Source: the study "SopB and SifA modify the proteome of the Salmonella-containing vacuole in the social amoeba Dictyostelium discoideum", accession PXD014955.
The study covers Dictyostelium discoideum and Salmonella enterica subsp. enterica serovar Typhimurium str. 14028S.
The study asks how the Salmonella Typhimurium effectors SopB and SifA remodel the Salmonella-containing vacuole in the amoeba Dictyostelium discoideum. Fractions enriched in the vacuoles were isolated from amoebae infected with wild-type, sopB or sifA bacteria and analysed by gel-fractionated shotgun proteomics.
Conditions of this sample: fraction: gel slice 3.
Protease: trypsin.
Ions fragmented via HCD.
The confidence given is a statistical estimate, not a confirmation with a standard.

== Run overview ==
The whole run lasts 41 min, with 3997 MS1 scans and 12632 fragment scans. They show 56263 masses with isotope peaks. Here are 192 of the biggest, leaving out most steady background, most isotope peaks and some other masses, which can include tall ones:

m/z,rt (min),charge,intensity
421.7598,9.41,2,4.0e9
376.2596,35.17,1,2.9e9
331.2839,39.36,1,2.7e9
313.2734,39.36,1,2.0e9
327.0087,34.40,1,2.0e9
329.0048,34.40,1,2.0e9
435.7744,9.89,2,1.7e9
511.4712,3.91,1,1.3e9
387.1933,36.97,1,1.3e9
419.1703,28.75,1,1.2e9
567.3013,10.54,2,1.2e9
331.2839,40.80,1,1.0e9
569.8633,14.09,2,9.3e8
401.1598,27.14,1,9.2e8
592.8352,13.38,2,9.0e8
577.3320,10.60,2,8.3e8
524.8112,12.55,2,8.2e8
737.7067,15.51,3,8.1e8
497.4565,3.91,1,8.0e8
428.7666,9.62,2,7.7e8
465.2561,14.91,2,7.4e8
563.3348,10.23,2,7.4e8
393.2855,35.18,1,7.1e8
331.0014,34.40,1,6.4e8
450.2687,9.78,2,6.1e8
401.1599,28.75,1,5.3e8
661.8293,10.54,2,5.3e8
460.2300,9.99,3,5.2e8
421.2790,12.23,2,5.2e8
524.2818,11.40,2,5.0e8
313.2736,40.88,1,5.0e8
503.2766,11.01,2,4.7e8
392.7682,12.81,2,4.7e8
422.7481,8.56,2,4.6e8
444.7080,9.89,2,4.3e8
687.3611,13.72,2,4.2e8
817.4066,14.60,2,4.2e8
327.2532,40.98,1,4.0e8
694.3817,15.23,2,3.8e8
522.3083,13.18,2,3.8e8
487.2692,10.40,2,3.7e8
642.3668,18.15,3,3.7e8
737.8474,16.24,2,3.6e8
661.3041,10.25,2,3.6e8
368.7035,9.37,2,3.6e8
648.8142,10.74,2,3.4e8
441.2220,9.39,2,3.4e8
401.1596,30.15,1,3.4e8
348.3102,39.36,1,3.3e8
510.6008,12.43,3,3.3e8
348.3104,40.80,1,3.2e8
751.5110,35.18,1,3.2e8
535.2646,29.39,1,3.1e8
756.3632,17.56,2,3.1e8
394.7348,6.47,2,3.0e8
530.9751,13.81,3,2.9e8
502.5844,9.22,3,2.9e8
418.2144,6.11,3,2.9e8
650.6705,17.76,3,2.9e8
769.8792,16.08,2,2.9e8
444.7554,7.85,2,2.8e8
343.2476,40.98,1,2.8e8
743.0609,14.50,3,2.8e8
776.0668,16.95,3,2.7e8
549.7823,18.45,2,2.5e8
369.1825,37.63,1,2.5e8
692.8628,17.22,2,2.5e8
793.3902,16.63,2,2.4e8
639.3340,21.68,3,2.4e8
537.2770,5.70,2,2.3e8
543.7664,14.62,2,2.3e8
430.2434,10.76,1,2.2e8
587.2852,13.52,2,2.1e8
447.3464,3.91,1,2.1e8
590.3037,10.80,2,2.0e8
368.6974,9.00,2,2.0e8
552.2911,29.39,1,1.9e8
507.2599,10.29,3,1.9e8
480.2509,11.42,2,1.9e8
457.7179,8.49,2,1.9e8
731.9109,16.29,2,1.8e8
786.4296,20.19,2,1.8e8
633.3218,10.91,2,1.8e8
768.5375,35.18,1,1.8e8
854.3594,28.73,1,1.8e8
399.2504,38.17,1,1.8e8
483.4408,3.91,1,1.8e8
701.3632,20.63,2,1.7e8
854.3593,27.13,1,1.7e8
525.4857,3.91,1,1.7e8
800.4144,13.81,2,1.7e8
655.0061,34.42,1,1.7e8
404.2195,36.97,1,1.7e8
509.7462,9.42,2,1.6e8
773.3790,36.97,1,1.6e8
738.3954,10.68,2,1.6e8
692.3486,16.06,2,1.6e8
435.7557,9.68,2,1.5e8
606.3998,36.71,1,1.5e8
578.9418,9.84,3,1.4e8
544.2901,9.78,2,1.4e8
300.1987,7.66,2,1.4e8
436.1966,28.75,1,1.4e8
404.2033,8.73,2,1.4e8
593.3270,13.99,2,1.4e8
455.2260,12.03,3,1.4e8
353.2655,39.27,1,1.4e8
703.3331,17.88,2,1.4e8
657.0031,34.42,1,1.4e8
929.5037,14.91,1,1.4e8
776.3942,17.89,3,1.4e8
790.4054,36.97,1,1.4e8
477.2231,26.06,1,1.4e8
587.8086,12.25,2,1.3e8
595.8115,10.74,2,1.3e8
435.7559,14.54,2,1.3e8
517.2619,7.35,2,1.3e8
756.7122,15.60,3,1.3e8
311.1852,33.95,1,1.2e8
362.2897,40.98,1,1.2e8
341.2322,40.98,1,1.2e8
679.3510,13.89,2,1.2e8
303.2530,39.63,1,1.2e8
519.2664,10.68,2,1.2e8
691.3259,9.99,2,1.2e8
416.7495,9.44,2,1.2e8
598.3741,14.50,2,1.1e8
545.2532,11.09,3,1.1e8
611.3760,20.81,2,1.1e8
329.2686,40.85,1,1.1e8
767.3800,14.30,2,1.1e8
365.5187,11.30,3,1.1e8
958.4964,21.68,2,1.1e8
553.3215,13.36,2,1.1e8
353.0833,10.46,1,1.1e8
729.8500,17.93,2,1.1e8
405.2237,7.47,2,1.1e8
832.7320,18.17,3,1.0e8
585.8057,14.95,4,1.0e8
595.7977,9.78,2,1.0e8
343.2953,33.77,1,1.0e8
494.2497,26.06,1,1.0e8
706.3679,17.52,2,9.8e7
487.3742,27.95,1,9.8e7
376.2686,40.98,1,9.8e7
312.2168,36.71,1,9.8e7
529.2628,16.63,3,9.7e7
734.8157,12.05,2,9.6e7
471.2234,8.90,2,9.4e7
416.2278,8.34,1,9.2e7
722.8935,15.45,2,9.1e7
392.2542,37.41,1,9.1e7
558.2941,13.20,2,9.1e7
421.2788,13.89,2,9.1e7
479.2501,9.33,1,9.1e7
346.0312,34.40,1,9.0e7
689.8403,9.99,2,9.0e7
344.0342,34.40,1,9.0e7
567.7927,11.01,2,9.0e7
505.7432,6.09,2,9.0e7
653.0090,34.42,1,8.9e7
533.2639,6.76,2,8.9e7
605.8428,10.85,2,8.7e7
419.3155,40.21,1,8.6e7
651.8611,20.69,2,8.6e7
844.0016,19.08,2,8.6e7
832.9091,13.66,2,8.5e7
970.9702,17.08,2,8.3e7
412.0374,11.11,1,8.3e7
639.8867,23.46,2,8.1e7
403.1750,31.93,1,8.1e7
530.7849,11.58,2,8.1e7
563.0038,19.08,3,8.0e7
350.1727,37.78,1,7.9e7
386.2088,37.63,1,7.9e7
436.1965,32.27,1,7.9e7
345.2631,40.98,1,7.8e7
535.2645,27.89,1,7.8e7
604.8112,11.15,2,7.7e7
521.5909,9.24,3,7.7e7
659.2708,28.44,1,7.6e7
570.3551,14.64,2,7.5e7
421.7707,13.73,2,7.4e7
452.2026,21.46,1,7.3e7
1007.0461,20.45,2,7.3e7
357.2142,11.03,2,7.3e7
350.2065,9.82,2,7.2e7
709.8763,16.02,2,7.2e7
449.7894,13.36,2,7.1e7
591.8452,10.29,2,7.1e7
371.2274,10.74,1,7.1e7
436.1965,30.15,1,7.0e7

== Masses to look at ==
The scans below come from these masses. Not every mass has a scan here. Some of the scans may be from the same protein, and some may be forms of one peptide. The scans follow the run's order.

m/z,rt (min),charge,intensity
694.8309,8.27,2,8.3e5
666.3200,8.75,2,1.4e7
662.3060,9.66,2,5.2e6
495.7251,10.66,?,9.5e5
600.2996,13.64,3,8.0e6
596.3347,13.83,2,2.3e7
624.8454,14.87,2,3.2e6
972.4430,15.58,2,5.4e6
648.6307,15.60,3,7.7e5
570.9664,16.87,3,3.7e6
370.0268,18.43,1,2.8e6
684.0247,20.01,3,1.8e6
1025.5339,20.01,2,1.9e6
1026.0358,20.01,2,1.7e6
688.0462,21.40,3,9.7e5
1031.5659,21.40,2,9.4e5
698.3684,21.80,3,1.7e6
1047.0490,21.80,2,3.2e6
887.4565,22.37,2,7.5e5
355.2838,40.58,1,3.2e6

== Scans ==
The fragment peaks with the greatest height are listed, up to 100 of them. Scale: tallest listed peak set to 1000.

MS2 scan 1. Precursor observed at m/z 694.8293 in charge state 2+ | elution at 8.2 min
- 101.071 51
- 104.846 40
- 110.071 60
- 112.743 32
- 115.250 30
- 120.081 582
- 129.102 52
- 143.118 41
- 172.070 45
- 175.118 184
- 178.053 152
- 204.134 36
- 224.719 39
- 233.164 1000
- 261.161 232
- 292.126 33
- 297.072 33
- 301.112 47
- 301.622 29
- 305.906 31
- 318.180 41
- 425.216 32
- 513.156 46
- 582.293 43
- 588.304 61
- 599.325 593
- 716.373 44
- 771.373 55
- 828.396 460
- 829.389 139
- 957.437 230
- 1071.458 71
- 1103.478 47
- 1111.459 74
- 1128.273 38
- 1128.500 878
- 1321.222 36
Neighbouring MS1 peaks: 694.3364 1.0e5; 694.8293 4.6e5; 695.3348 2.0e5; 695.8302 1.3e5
Peak labels: 120.081 = imm. F | 172.070 = int(GN) | 175.118 = y1 | 233.164 = a2 | 261.161 = b2 | 301.112 = int(GNE) | 318.180 = b3 | 425.216 = int(PNNV) | 582.293 = y5-17 | 599.325 = y5 | 771.373 = y6 | 828.396 = y7 | 957.437 = y8 | 1128.500 = y10
Best match: FIGNEGD(+57.02)PNNVR 75%

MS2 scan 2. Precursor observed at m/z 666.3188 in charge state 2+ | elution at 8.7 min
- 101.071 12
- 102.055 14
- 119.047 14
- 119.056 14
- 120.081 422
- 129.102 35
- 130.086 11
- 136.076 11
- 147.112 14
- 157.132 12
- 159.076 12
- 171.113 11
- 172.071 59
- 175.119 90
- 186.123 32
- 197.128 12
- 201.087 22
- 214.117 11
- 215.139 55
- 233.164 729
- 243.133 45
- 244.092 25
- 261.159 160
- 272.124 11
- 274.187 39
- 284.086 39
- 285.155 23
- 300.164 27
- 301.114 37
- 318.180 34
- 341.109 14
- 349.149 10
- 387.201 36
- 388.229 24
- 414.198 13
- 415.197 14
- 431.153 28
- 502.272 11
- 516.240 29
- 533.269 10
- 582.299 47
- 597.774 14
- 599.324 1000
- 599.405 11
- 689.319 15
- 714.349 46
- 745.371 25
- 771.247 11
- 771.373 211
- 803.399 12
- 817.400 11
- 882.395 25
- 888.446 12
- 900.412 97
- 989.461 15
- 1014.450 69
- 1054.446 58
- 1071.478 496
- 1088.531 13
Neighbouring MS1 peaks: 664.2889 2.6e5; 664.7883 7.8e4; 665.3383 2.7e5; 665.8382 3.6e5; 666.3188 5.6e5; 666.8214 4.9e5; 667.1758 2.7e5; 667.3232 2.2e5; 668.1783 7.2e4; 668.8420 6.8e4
Peak labels: 102.055 = imm. E | 120.081 = imm. F | 171.113 = int(IG) | 172.071 = int(GN) | 175.119 = y1 | 186.123 = int(NV-28) | 214.117 = int(NV) | 233.164 = a2 | 244.092 = int(NE) | 261.159 = b2 | 274.187 = y2 | 285.155 = int(IGN) | 301.114 = int(GNE) | 318.180 = b3 | 388.229 = y3 | 414.198 = int(IGNE) | 415.197 = b4-17 | 502.272 = y4 | 582.299 = y5-17 | 599.324 = y5 | 714.349 = y6 | 771.373 = y7 | 882.395 = y8-18 | 900.412 = y8 | 1014.450 = y9 | 1054.446 = y10-17 | 1071.478 = y10
Best match: FIGNEGDPNNVR 99%

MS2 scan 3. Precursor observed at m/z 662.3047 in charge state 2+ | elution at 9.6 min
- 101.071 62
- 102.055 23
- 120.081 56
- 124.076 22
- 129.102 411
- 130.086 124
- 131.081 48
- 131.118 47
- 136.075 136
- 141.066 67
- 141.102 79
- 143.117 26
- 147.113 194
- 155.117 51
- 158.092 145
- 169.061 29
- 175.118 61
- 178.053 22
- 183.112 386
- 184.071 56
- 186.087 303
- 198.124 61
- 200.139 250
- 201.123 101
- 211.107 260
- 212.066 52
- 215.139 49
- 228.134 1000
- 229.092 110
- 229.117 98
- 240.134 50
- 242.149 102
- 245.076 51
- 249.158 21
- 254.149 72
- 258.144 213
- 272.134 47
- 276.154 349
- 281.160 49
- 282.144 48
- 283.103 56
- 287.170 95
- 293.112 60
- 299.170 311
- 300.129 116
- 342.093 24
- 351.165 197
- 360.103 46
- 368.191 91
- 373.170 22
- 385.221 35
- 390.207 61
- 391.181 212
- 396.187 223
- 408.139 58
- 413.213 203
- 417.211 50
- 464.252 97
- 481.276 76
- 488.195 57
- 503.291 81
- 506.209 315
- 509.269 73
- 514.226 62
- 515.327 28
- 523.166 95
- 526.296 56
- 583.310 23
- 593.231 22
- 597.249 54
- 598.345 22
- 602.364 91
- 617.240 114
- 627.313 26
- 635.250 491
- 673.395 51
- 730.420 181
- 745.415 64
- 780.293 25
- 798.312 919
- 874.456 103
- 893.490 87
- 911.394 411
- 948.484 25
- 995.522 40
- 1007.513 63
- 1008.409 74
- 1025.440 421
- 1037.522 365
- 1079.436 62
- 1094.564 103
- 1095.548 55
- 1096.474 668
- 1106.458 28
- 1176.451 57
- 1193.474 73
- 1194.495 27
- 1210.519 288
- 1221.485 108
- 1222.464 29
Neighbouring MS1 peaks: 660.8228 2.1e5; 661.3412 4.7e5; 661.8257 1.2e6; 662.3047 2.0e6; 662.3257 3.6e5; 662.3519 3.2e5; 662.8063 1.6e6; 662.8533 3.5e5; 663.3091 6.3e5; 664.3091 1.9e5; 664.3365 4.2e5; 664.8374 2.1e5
Peak labels: 102.055 = imm. E | 129.102 = y1-18 | 130.086 = y1-17 | 136.075 = imm. Y | 147.113 = y1 | 158.092 = int(NA-28) | 186.087 = int(NA) | 200.139 = a2 | 211.107 = b2-17 | 228.134 = b2 | 245.076 = int(ED) | 258.144 = y2-18 | 276.154 = y2 | 281.160 = b3-18 | 282.144 = b3-17 | 293.112 = int(YE) | 299.170 = b3 | 300.129 = int(NAN) | 342.093 = int(EDD-18) | 360.103 = int(EDD) | 373.170 = y3-18 | 385.221 = a4 | 391.181 = y3 | 396.187 = b4-17 | 408.139 = int(YED) | 413.213 = b4 | 488.195 = y4-18 | 506.209 = y4 | 509.269 = b5-17 | 523.166 = int(YEDD) | 526.296 = b5 | 597.249 = y10-17^2 | 617.240 = y5-18 | 635.250 = y5 | 798.312 = y6 | 911.394 = y7 | 1008.409 = y8-17 | 1025.440 = y8 | 1096.474 = y9 | 1210.519 = y10
Best match: INANLYEDDEK 99%
Another precursor seems to contribute: NNSNYGAVLTNR/2 at m/z 661.83, with 175.118 = y1 | 229.092 = b2 | 390.207 = y3 | 503.291 = y4 | 593.231 = b5 | 602.364 = y5 | 673.395 = y6 | 730.420 = y7

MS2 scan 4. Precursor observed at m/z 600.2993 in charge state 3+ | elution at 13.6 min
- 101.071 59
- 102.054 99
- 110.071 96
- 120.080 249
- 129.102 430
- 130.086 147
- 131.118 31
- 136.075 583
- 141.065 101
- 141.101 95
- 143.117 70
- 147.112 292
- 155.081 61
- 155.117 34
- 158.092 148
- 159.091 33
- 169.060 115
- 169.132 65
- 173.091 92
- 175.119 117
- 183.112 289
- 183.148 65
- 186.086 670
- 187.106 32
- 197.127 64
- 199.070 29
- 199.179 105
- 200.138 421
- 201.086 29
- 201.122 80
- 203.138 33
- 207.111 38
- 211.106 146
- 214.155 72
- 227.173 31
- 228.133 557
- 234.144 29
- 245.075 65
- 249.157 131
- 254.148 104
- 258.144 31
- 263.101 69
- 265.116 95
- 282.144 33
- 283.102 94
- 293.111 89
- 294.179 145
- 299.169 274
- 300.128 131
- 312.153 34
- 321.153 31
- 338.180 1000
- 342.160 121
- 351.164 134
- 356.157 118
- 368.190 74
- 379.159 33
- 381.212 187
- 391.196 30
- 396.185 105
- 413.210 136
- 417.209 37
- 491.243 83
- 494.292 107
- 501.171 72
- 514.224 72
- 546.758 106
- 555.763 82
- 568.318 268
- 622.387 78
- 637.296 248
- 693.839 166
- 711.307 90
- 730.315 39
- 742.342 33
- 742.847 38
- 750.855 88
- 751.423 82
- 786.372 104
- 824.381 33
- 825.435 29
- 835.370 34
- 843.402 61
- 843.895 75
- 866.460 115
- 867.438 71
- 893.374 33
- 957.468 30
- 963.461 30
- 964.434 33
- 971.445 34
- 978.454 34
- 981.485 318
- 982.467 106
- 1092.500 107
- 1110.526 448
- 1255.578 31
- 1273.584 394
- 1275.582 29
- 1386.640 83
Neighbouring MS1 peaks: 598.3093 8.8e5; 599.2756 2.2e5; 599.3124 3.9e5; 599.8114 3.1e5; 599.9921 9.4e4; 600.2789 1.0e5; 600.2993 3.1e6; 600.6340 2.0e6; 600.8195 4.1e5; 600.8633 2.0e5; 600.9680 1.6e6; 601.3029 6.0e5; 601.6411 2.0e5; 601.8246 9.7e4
Relative to scan 3, the neutral mass is about 475.28 Da heavier. Shared peaks include that scan's b2, b3, b4 and y1. Shifted by that mass: that scan's y2 to 751.423 (y6 here), y3 to 866.460 (y7 here), y4 to 981.485 (y8 here), y5 to 1110.526 (y9 here), y6 to 1273.584 (y10 here).
Peak labels: 102.054 = imm. E | 120.080 = imm. F | 129.102 = y1-18 | 130.086 = y1-17 | 136.075 = imm. Y | 147.112 = y1 | 158.092 = int(NA-28) | 183.112 = int(LS-18) | 186.086 = int(NA) | 200.138 = a2 | 201.122 = int(LS) | 211.106 = b2-17 | 228.133 = b2 | 245.075 = int(ED) | 258.144 = int(EK) | 265.116 = int(YE-28) | 282.144 = b3-17 | 293.111 = int(YE) | 294.179 = y2 | 299.169 = b3 | 300.128 = int(NAN) | 381.212 = y3 | 391.196 = int(NLY) | 396.185 = b4-17 | 413.210 = b4 | 491.243 = y8^2 | 494.292 = y4 | 546.758 = y9-18^2 | 555.763 = y9^2 | 622.387 = y5 | 637.296 = y10^2 | 693.839 = y11^2 | 742.342 = y12-17^2 | 742.847 = y12-17^2+i | 750.855 = y12^2 | 751.423 = y6 | 786.372 = y13^2 | 843.402 = y14^2 | 866.460 = y7 | 963.461 = y8-18 | 981.485 = y8 | 1092.500 = y9-18 | 1110.526 = y9 | 1255.578 = y10-18 | 1273.584 = y10
Best match: INANLYEDDEKLSFK 99%

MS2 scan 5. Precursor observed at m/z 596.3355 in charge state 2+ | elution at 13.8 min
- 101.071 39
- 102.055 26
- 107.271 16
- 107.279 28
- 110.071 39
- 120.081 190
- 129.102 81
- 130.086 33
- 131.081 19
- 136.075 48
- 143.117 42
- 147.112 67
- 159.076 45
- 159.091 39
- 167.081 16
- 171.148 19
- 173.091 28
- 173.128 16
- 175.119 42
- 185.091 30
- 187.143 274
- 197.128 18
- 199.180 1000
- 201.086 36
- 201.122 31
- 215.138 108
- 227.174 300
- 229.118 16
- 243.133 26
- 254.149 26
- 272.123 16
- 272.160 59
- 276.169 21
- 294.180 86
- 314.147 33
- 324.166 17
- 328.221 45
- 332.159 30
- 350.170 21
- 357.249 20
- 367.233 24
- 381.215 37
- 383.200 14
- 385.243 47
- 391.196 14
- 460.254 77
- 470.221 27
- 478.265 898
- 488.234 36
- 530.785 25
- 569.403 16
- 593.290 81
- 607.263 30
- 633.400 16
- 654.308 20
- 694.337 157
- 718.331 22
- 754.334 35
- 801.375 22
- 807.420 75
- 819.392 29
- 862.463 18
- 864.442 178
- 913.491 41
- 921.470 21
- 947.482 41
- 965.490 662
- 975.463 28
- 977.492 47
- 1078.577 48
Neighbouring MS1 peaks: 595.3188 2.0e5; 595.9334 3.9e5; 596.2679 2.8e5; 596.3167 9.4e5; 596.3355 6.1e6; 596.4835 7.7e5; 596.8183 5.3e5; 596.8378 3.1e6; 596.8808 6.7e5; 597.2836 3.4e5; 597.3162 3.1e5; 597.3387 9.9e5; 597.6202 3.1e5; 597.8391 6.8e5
Peak labels: 120.081 = imm. F | 129.102 = y1-18 | 130.086 = y1-17 | 131.081 = int(TG-28) | 147.112 = y1 | 159.076 = int(TG) | 167.081 = int(PS-18) | 185.091 = int(PS) | 187.143 = int(IT-28) | 197.128 = int(IT-18) | 199.180 = a2 | 215.138 = int(IT) | 227.174 = b2 | 254.149 = int(ITG-18) | 272.160 = int(ITG) | 276.169 = y2-18 | 294.180 = y2 | 314.147 = int(PSF-18) | 328.221 = b3 | 332.159 = int(PSF) | 357.249 = a4 | 367.233 = b4-18 | 381.215 = y3 | 385.243 = b4 | 460.254 = y4-18 | 478.265 = y4 | 530.785 = y10-18^2 | 593.290 = y5 | 694.337 = y6 | 807.420 = y7 | 864.442 = y8 | 947.482 = y9-18 | 965.490 = y9 | 1078.577 = y10
Best match: IITGLTDPSFK 99%

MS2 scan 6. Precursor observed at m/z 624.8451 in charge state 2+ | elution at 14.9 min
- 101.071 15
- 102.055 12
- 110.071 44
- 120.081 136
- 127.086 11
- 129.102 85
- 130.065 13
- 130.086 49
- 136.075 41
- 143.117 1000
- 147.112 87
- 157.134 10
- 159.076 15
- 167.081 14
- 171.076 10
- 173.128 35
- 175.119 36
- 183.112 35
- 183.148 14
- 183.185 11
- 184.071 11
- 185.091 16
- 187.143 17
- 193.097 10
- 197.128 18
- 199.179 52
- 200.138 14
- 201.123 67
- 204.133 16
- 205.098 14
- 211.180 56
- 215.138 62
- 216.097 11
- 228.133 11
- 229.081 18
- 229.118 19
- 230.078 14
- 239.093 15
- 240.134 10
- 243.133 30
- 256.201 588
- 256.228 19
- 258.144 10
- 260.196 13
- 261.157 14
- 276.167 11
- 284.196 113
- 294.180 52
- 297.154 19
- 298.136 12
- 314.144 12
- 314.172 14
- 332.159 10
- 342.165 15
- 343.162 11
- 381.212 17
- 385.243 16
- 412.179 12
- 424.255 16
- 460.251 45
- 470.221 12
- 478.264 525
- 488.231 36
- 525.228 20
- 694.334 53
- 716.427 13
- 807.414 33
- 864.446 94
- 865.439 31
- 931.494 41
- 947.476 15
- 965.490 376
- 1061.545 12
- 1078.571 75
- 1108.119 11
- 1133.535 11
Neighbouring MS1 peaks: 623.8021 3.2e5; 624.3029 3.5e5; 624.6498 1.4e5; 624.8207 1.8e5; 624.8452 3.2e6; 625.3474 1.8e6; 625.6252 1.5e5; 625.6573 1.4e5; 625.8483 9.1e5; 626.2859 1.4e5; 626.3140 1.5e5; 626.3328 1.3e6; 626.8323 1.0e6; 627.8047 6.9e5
Relative to scan 5, this peptide measures about 57.02 Da heavier. Shared peaks include scan 5's y2, y3, y4, y6, y7, y8, y9 and y10. Moved by the same mass: that scan's b2 to 284.196, b3 to 385.243.
Peak labels: 120.081 = imm. F | 129.102 = y1-18 | 130.086 = y1-17 | 143.117 = a1 | 147.112 = y1 | 159.076 = int(TG) | 167.081 = int(PS-18) | 185.091 = int(PS) | 187.143 = int(IT-28) | 197.128 = int(IT-18) | 215.138 = int(IT) | 256.201 = a2 | 276.167 = y2-18 | 284.196 = b2 | 294.180 = y2 | 332.159 = int(PSF) | 381.212 = y3 | 385.243 = b3 | 424.255 = b4-18 | 460.251 = y4-18 | 478.264 = y4 | 694.334 = y6 | 807.414 = y7 | 864.446 = y8 | 947.476 = y9-18 | 965.490 = y9 | 1061.545 = y10-17 | 1078.571 = y10
Best match: (+57.02)-IITGLTDPSFK 90%

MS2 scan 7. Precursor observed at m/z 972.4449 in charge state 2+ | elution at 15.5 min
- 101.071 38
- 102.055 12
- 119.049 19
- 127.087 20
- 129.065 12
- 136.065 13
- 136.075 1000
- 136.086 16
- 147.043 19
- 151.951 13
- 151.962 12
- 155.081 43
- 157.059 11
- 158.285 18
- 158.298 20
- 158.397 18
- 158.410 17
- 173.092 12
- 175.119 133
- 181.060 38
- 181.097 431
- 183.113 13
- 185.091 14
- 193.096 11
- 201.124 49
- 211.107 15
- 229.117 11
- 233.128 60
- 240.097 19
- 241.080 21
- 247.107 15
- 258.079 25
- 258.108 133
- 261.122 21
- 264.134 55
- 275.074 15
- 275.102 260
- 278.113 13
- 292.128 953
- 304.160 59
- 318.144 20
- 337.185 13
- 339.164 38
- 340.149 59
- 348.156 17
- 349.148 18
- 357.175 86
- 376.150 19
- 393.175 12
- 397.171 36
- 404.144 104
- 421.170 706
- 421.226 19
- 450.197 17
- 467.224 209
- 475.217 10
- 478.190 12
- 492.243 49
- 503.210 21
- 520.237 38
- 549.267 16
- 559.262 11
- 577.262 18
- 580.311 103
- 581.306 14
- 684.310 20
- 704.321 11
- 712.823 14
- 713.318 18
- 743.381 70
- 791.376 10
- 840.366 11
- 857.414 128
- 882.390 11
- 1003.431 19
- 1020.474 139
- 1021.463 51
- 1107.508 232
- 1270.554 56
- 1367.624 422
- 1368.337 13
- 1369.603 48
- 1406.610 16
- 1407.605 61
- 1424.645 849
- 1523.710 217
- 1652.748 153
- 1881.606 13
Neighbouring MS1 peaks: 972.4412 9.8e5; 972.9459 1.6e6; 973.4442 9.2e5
Peak labels: 101.071 = imm. Q | 102.055 = imm. E | 127.087 = int(GP-28) | 136.075 = imm. Y | 155.081 = int(GP) | 175.119 = y1 | 201.124 = int(EV-28) | 211.107 = int(EV-18) | 229.117 = int(EV) | 233.128 = int(PY-28) | 240.097 = int(QE-18) | 258.108 = int(QE) | 261.122 = int(PY) | 264.134 = a2 | 275.102 = b2-17 | 278.113 = int(YN) | 292.128 = b2 | 304.160 = y2 | 318.144 = int(GPY) | 339.164 = int(QEV-18) | 348.156 = int(PYS) | 357.175 = int(QEV) | 393.175 = a3 | 404.144 = b3-17 | 421.170 = b3 | 450.197 = y3-17 | 467.224 = y3 | 492.243 = a4 | 503.210 = b4-17 | 520.237 = b4 | 549.267 = a5 | 577.262 = b5 | 580.311 = y4 | 684.310 = y10^2 | 704.321 = y11-17^2 | 712.823 = y11^2 | 713.318 = y11^2+i | 857.414 = y6 | 882.390 = y14-17^2 | 1020.474 = y7 | 1107.508 = y8 | 1367.624 = y10 | 1407.605 = y11-17 | 1424.645 = y11 | 1523.710 = y12 | 1652.748 = y13
Best match: YQEVGPYSYNYIYER 99%

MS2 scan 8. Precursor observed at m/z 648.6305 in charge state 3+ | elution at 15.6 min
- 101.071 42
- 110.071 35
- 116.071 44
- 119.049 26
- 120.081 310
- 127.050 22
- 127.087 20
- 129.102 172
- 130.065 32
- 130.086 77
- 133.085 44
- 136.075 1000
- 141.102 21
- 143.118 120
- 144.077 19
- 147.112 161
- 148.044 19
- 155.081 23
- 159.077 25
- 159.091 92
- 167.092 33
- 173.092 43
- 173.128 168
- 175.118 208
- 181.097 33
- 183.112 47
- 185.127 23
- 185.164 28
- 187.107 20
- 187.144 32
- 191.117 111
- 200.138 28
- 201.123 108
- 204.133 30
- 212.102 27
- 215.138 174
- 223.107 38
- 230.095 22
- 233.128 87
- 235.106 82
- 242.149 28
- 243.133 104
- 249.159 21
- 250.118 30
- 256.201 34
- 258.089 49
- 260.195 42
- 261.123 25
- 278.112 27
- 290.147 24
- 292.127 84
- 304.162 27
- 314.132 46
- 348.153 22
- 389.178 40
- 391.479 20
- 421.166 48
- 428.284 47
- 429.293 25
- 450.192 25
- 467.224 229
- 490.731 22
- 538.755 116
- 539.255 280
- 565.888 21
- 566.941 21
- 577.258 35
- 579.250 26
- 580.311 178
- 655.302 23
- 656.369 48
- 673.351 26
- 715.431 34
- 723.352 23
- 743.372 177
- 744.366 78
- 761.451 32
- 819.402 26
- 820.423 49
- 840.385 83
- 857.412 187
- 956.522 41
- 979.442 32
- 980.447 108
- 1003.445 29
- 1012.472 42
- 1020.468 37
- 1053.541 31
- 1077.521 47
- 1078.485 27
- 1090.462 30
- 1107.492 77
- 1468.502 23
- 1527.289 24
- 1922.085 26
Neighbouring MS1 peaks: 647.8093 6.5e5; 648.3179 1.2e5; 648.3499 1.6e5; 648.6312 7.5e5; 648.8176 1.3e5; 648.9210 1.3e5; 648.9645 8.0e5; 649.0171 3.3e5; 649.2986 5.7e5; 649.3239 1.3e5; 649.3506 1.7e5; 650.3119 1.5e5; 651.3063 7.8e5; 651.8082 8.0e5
The same neutral mass as scan 7, in a different charge state and at about the same time. Recurring here: scan 7's b5, y1, y2, y3, y4, y6, y7 and y8.
Peak labels: 101.071 = imm. Q | 136.075 = imm. Y | 175.118 = y1 | 292.127 = b2 | 304.162 = y2 | 348.153 = int(PYS) | 421.166 = b3 | 450.192 = y3-17 | 467.224 = y3 | 577.258 = b5 | 580.311 = y4 | 743.372 = y5 | 840.385 = y6-17 | 857.412 = y6 | 1003.445 = y7-17 | 1020.468 = y7 | 1107.492 = y8
Best match: YQEVGPYSYNYIYER 99%

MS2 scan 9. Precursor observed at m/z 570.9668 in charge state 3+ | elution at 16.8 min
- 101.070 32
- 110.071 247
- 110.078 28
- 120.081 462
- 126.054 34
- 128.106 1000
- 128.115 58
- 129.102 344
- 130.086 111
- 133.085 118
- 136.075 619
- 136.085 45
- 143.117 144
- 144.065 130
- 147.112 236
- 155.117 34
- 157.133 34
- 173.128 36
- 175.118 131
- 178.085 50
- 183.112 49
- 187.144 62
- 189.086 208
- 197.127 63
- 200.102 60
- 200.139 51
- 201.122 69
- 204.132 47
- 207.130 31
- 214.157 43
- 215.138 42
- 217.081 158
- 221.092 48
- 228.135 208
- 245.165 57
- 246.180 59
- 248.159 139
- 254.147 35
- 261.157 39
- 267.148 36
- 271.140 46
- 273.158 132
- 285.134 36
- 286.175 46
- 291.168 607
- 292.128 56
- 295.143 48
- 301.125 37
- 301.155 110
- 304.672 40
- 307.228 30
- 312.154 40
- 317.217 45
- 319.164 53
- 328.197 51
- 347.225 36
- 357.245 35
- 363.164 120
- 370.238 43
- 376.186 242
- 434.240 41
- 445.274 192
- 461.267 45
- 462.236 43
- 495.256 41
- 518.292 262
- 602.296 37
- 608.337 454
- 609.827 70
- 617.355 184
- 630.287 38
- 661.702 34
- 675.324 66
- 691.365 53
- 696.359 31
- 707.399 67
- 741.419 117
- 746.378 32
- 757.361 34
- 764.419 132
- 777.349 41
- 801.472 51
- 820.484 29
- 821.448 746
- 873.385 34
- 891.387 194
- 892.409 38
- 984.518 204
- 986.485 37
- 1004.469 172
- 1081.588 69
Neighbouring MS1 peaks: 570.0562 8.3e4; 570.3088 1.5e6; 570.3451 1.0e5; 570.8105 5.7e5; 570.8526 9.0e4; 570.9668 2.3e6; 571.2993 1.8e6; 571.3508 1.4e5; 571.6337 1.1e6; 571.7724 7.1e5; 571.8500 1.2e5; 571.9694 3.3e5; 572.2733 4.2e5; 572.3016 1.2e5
Peak labels: 110.071 = imm. H | 120.081 = imm. F | 129.102 = y1-18 | 130.086 = y1-17 | 136.075 = imm. Y | 147.112 = y1 | 189.086 = a2 | 200.102 = int(GAA) | 217.081 = b2 | 246.180 = y2 | 292.128 = int(YGA) | 304.672 = y6^2 | 312.154 = b3-18 | 317.217 = y3 | 363.164 = int(YGAA) | 445.274 = y5 | 608.337 = y6 | 609.827 = y11^2 | 630.287 = b5 | 691.365 = y12^2 | 707.399 = y7 | 777.349 = b6 | 820.484 = y8 | 873.385 = b7-18 | 891.387 = b7 | 986.485 = b8-18 | 1004.469 = b8 | 1081.588 = y10
Best match: DTIYHFNLVYGAAVK 99%

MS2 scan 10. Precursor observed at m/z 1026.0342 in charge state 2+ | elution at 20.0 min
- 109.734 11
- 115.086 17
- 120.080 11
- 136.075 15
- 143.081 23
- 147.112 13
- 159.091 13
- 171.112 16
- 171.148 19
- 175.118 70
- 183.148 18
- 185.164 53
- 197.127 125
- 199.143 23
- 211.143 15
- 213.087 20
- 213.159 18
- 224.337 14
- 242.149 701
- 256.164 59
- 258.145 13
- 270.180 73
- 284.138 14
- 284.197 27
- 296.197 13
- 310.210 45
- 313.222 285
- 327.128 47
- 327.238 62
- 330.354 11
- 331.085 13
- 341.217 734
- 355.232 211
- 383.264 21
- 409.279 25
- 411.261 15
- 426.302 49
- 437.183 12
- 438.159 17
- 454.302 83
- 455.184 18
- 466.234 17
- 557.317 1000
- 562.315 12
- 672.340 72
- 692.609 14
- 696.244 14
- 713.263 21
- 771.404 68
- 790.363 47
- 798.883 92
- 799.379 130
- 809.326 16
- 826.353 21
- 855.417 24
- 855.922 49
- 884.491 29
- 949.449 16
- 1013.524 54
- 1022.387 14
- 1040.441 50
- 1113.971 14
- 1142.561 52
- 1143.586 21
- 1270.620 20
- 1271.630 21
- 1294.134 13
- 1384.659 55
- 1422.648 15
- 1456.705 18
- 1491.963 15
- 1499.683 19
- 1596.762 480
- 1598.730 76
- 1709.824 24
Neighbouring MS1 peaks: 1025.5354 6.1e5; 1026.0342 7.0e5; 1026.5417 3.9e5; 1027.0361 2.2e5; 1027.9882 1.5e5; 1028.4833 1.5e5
Peak labels: 115.086 = a2 | 143.081 = b2 | 159.091 = imm. W | 171.112 = int(AV) | 171.148 = int(VV-28) | 175.118 = y1 | 183.148 = int(IP-28) | 185.164 = int(VI-28) | 199.143 = int(VV) | 211.143 = int(IP) | 213.087 = int(PD) | 213.159 = int(VI) | 242.149 = b3 | 270.180 = int(AVV) | 284.138 = int(PW) | 310.210 = int(VIP) | 313.222 = a4 | 327.128 = int(PDN) | 341.217 = b4 | 383.264 = int(AVVI) | 409.279 = int(VVIP) | 426.302 = a5 | 454.302 = b5 | 455.184 = int(PDNGA) | 557.317 = y4 | 672.340 = y5 | 771.404 = y6 | 790.363 = y14-17^2 | 798.883 = y14^2 | 799.379 = y14^2+i | 855.417 = y15^2 | 855.922 = y15^2+i | 884.491 = y7 | 1013.524 = y8 | 1142.561 = y9 | 1270.620 = y11 | 1271.630 = y11+i | 1384.659 = y12 | 1499.683 = y13 | 1596.762 = y14 | 1709.824 = y15
Best match: AAVVIPDNGAEEIVDPWVR as its M+1 isotope 99%

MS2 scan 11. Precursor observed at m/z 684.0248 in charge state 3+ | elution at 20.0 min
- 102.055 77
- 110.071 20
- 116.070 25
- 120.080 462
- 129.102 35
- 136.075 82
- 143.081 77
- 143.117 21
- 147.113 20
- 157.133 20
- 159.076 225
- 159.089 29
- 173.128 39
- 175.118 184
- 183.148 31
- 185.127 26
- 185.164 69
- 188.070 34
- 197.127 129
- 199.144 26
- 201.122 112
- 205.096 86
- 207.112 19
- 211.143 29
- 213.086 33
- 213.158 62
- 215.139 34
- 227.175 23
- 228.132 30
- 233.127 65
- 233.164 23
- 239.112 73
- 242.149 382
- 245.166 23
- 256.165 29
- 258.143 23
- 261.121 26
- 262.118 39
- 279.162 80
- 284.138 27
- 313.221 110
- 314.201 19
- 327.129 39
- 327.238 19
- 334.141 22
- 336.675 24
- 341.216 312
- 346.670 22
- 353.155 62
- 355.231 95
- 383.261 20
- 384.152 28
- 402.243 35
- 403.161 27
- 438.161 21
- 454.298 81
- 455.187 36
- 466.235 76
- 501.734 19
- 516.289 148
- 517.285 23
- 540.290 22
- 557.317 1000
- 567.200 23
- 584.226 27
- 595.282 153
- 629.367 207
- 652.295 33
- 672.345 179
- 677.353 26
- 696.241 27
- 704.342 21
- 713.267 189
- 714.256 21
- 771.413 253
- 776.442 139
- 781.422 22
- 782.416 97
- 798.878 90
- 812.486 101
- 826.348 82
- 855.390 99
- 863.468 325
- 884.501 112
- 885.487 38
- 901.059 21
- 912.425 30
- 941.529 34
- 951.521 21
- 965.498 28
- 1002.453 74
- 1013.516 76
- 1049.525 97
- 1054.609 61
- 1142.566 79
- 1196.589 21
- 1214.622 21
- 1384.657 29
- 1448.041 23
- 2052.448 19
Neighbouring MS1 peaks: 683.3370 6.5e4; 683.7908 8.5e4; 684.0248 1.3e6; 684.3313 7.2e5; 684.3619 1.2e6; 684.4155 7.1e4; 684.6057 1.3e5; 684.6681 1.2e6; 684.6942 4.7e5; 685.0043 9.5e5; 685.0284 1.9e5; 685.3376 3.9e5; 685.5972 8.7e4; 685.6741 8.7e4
Peak labels: 102.055 = imm. E | 143.081 = b2 | 159.089 = imm. W | 175.118 = y1 | 242.149 = b3 | 279.162 = y4^2 | 313.221 = a4 | 327.129 = int(PDN) | 336.675 = y5^2 | 341.216 = b4 | 383.261 = int(AVVI) | 384.152 = int(PDNG) | 454.298 = b5 | 455.187 = int(PDNGA) | 540.290 = y4-17 | 557.317 = y4 | 584.226 = int(PDNGAE) | 672.345 = y5 | 771.413 = y6 | 798.878 = y14^2 | 884.501 = y7 | 1142.566 = y9 | 1196.589 = y10-17
Best match: AAVVIPDNGAEEIVDPWVR 99%

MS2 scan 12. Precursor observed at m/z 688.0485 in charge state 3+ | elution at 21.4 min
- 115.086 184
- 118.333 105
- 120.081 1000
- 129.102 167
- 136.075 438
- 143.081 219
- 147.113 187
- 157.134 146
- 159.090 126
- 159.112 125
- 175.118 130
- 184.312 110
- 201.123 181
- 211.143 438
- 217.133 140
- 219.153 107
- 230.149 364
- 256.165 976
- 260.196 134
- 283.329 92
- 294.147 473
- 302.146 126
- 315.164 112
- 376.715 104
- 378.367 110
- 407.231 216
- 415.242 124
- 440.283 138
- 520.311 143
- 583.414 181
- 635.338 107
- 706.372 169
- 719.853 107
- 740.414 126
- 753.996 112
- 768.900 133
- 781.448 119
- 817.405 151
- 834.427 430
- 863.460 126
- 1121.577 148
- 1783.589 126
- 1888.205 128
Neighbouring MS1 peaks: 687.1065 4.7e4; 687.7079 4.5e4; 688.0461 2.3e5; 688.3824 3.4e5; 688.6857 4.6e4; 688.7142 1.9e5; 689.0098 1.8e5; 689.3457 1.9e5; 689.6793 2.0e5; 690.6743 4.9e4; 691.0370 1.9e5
Peak labels: 115.086 = a2 | 120.081 = imm. F | 129.102 = y1-18 | 143.081 = b2 | 147.113 = y1 | 230.149 = y2-64 | 256.165 = b3 | 294.147 = y2 | 302.146 = int(PFG) | 315.164 = int(SVQ) | 407.231 = y3 | 440.283 = b5 | 520.311 = y4 | 635.338 = y5 | 706.372 = y6 | 817.405 = y7-17 | 834.427 = y7 | 1121.577 = y10
Best match: AALLASPFGLTSVQADLIM(+15.99)K 99%

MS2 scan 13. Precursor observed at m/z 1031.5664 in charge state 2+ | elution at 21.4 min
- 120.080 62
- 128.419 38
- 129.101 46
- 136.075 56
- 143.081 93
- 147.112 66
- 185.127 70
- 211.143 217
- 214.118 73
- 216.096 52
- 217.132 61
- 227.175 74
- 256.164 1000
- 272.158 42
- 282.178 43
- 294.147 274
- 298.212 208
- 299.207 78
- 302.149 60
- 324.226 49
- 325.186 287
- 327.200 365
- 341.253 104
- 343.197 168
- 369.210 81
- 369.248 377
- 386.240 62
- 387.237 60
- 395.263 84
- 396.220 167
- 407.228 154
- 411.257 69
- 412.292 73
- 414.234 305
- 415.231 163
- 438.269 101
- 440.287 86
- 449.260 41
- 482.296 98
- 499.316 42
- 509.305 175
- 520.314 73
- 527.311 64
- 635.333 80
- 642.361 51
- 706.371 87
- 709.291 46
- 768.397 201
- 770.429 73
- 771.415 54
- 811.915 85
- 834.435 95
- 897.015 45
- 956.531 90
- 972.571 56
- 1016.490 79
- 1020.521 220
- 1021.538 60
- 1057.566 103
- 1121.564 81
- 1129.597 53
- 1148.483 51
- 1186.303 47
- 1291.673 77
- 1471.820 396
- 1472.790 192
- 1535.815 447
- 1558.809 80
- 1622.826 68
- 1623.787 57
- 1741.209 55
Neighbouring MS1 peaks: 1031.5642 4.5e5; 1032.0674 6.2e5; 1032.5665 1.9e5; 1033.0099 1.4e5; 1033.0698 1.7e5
The same neutral mass as scan 12, at another charge and at about the same time. Recurring here: that scan's y1, y2, y3, y4, y5, y6, y7 and y10.
Peak labels: 120.080 = imm. F | 129.101 = y1-18 | 143.081 = b2 | 147.112 = y1 | 185.127 = int(AL) | 227.175 = int(LL) | 256.164 = b3 | 272.158 = int(LAS) | 294.147 = y2 | 298.212 = int(ALL) | 302.149 = int(PFG) | 341.253 = a4 | 369.210 = int(LASP) | 369.248 = b4 | 407.228 = y3 | 412.292 = a5 | 415.231 = int(PFGL) | 440.287 = b5 | 499.316 = a6 | 509.305 = b6-18 | 520.314 = y4 | 527.311 = b6 | 635.333 = y5 | 706.371 = y6 | 768.397 = y14^2 | 811.915 = y15^2 | 834.435 = y7 | 956.531 = y9-64 | 1020.521 = y9 | 1121.564 = y10 | 1129.597 = b12 | 1291.673 = y12 | 1535.815 = y14 | 1622.826 = y15
Best match: AALLASPFGLTSVQADLIM(+15.99)K 99%

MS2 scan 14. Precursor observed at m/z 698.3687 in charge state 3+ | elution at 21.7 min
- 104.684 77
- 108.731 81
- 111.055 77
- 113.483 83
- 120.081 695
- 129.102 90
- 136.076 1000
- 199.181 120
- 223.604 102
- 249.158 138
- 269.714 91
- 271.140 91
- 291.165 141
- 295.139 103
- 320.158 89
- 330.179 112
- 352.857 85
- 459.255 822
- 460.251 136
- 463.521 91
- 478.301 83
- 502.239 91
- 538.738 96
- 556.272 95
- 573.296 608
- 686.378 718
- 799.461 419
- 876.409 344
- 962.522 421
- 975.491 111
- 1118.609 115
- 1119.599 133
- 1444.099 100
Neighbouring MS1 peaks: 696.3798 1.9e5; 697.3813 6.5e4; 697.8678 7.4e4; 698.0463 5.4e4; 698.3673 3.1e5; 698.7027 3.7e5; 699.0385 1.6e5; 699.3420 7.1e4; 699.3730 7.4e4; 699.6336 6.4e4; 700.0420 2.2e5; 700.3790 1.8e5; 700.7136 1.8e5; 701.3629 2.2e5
Peak labels: 120.081 = imm. F | 129.102 = y1-18 | 136.076 = imm. Y | 271.140 = int(NVG) | 291.165 = y3 | 320.158 = int(GVY) | 330.179 = b3-18 | 459.255 = y5 | 556.272 = y6-17 | 573.296 = y6 | 686.378 = y7 | 799.461 = y8 | 876.409 = b8 | 962.522 = y9 | 1118.609 = y11
Best match: FSLTDPTNVGVYLLNPAGSK 90%

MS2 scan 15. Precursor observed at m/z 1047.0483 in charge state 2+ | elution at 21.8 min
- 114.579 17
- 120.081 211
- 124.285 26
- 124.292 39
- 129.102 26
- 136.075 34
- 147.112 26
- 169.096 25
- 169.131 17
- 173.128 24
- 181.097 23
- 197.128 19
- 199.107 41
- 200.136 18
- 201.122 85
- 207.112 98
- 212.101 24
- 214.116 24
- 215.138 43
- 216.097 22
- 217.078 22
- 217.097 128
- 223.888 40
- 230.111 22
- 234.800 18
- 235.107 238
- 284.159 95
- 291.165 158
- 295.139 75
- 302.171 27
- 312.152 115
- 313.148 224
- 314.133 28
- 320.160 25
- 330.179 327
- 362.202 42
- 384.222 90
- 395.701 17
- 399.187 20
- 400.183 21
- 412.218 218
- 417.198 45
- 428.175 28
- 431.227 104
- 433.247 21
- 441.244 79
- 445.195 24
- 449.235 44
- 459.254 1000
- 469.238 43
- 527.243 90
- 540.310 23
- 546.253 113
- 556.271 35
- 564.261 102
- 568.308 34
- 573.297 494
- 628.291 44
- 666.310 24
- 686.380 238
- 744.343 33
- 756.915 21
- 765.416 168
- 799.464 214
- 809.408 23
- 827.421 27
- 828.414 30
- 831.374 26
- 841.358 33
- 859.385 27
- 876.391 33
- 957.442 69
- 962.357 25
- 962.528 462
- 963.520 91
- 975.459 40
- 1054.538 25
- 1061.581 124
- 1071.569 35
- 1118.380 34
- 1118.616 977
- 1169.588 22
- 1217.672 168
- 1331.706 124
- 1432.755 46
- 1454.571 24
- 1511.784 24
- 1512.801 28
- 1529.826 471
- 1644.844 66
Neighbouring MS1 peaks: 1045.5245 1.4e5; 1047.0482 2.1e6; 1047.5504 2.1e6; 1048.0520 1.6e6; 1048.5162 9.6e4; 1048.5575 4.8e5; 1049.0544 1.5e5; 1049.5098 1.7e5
Same neutral mass as scan 14, at another charge and at about the same time. Shared peaks include scan 14's y3, y5, y6, y7, y8, y9 and y11.
Peak labels: 120.081 = imm. F | 129.102 = y1-18 | 136.075 = imm. Y | 147.112 = y1 | 169.096 = int(PA) | 173.128 = int(SL-28) | 181.097 = int(PT-18) | 197.128 = int(LT-18) | 199.107 = int(PT) | 201.122 = int(SL) | 207.112 = a2 | 212.101 = int(NP) | 214.116 = int(NV) | 215.138 = int(LT) | 216.097 = int(TN) | 217.097 = b2-18 | 235.107 = b2 | 284.159 = int(SLT-18) | 291.165 = y3 | 295.139 = int(PTN-18) | 302.171 = int(SLT) | 313.148 = int(PTN) | 314.133 = int(TDP) | 320.160 = int(GVY) | 330.179 = b3-18 | 362.202 = y4 | 412.218 = int(PTNV) | 417.198 = int(SLTD) | 428.175 = int(DPTN) | 431.227 = b4-18 | 441.244 = y5-18 | 449.235 = b4 | 459.254 = y5 | 469.238 = int(PTNVG) | 546.253 = b5-18 | 556.271 = y6-17 | 564.261 = b5 | 568.308 = int(PTNVGV) | 573.297 = y6 | 686.380 = y7 | 765.416 = y15^2 | 799.464 = y8 | 859.385 = b8-17 | 962.528 = y9 | 1118.616 = y11 | 1512.801 = y15-17 | 1529.826 = y15 | 1644.844 = y16
Best match: FSLTDPTNVGVYLLNPAGSK 99%

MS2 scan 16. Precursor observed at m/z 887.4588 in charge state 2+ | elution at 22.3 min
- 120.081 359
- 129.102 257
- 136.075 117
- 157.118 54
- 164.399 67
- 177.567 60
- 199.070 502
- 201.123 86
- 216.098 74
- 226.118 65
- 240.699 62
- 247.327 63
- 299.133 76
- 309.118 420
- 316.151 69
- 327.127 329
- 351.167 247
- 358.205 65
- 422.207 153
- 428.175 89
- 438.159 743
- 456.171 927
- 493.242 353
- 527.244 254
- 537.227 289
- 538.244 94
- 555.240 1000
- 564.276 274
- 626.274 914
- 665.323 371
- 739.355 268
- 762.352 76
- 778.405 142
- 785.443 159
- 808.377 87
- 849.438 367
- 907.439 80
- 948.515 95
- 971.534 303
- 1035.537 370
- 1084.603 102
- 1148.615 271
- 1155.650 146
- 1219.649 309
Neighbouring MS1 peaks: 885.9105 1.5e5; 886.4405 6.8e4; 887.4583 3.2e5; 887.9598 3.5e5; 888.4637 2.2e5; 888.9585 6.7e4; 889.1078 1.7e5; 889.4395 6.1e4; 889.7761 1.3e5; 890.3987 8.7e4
Peak labels: 129.102 = y1-18 | 201.123 = int(LS) | 216.098 = int(AGS) | 299.133 = a4 | 309.118 = b4-18 | 327.127 = b4 | 351.167 = y3 | 358.205 = y4-64 | 422.207 = y4 | 428.175 = a5 | 438.159 = b5-18 | 456.171 = b5 | 493.242 = y5 | 527.244 = a6 | 537.227 = b6-18 | 555.240 = b6 | 564.276 = y6 | 626.274 = b7 | 665.323 = y7 | 739.355 = b8 | 778.405 = y8 | 785.443 = y9-64 | 808.377 = b9-18 | 849.438 = y9 | 907.439 = b10-18 | 948.515 = y10 | 1035.537 = y11 | 1148.615 = y12 | 1219.649 = y13
Best match: (-17.03)-QAGSEVALSVALTAAAM(+15.99)GK 99%

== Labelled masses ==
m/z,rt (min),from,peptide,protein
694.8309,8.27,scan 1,FIGNEGD(+57.02)PNNVR (uncertain),"lmpB, if the peptide is right"
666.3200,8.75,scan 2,FIGNEGDPNNVR,lmpB
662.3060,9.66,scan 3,INANLYEDDEK,lmpB
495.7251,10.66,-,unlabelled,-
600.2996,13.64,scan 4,INANLYEDDEKLSFK,lmpB
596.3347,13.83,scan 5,IITGLTDPSFK,lmpB
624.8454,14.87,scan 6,(+57.02)-IITGLTDPSFK,lmpB
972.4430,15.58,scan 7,YQEVGPYSYNYIYER,lmpB
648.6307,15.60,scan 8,YQEVGPYSYNYIYER,lmpB
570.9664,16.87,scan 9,DTIYHFNLVYGAAVK,lmpB
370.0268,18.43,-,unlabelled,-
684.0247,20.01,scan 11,AAVVIPDNGAEEIVDPWVR,lmpB
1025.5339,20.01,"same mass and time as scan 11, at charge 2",AAVVIPDNGAEEIVDPWVR,lmpB
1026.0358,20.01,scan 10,AAVVIPDNGAEEIVDPWVR as its M+1 isotope,lmpB
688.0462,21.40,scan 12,AALLASPFGLTSVQADLIM(+15.99)K,lmpB
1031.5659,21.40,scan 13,AALLASPFGLTSVQADLIM(+15.99)K,lmpB
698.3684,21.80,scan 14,FSLTDPTNVGVYLLNPAGSK,lmpB
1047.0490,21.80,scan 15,FSLTDPTNVGVYLLNPAGSK,lmpB
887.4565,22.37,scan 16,(-17.03)-QAGSEVALSVALTAAAM(+15.99)GK,lmpB
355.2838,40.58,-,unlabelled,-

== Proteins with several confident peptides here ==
- Scans 2, 3, 4, 5, 6, 7, 8, 9, 10, 11, 12, 13, 14, 15 and 16: 10 peptides of Lysosome membrane protein 2-B (lmpB, Q9BKJ9). These scans cover residues 38-68, 91-120, 139-183 and 257-296 of its 755 residues. Scan 1 may belong here too.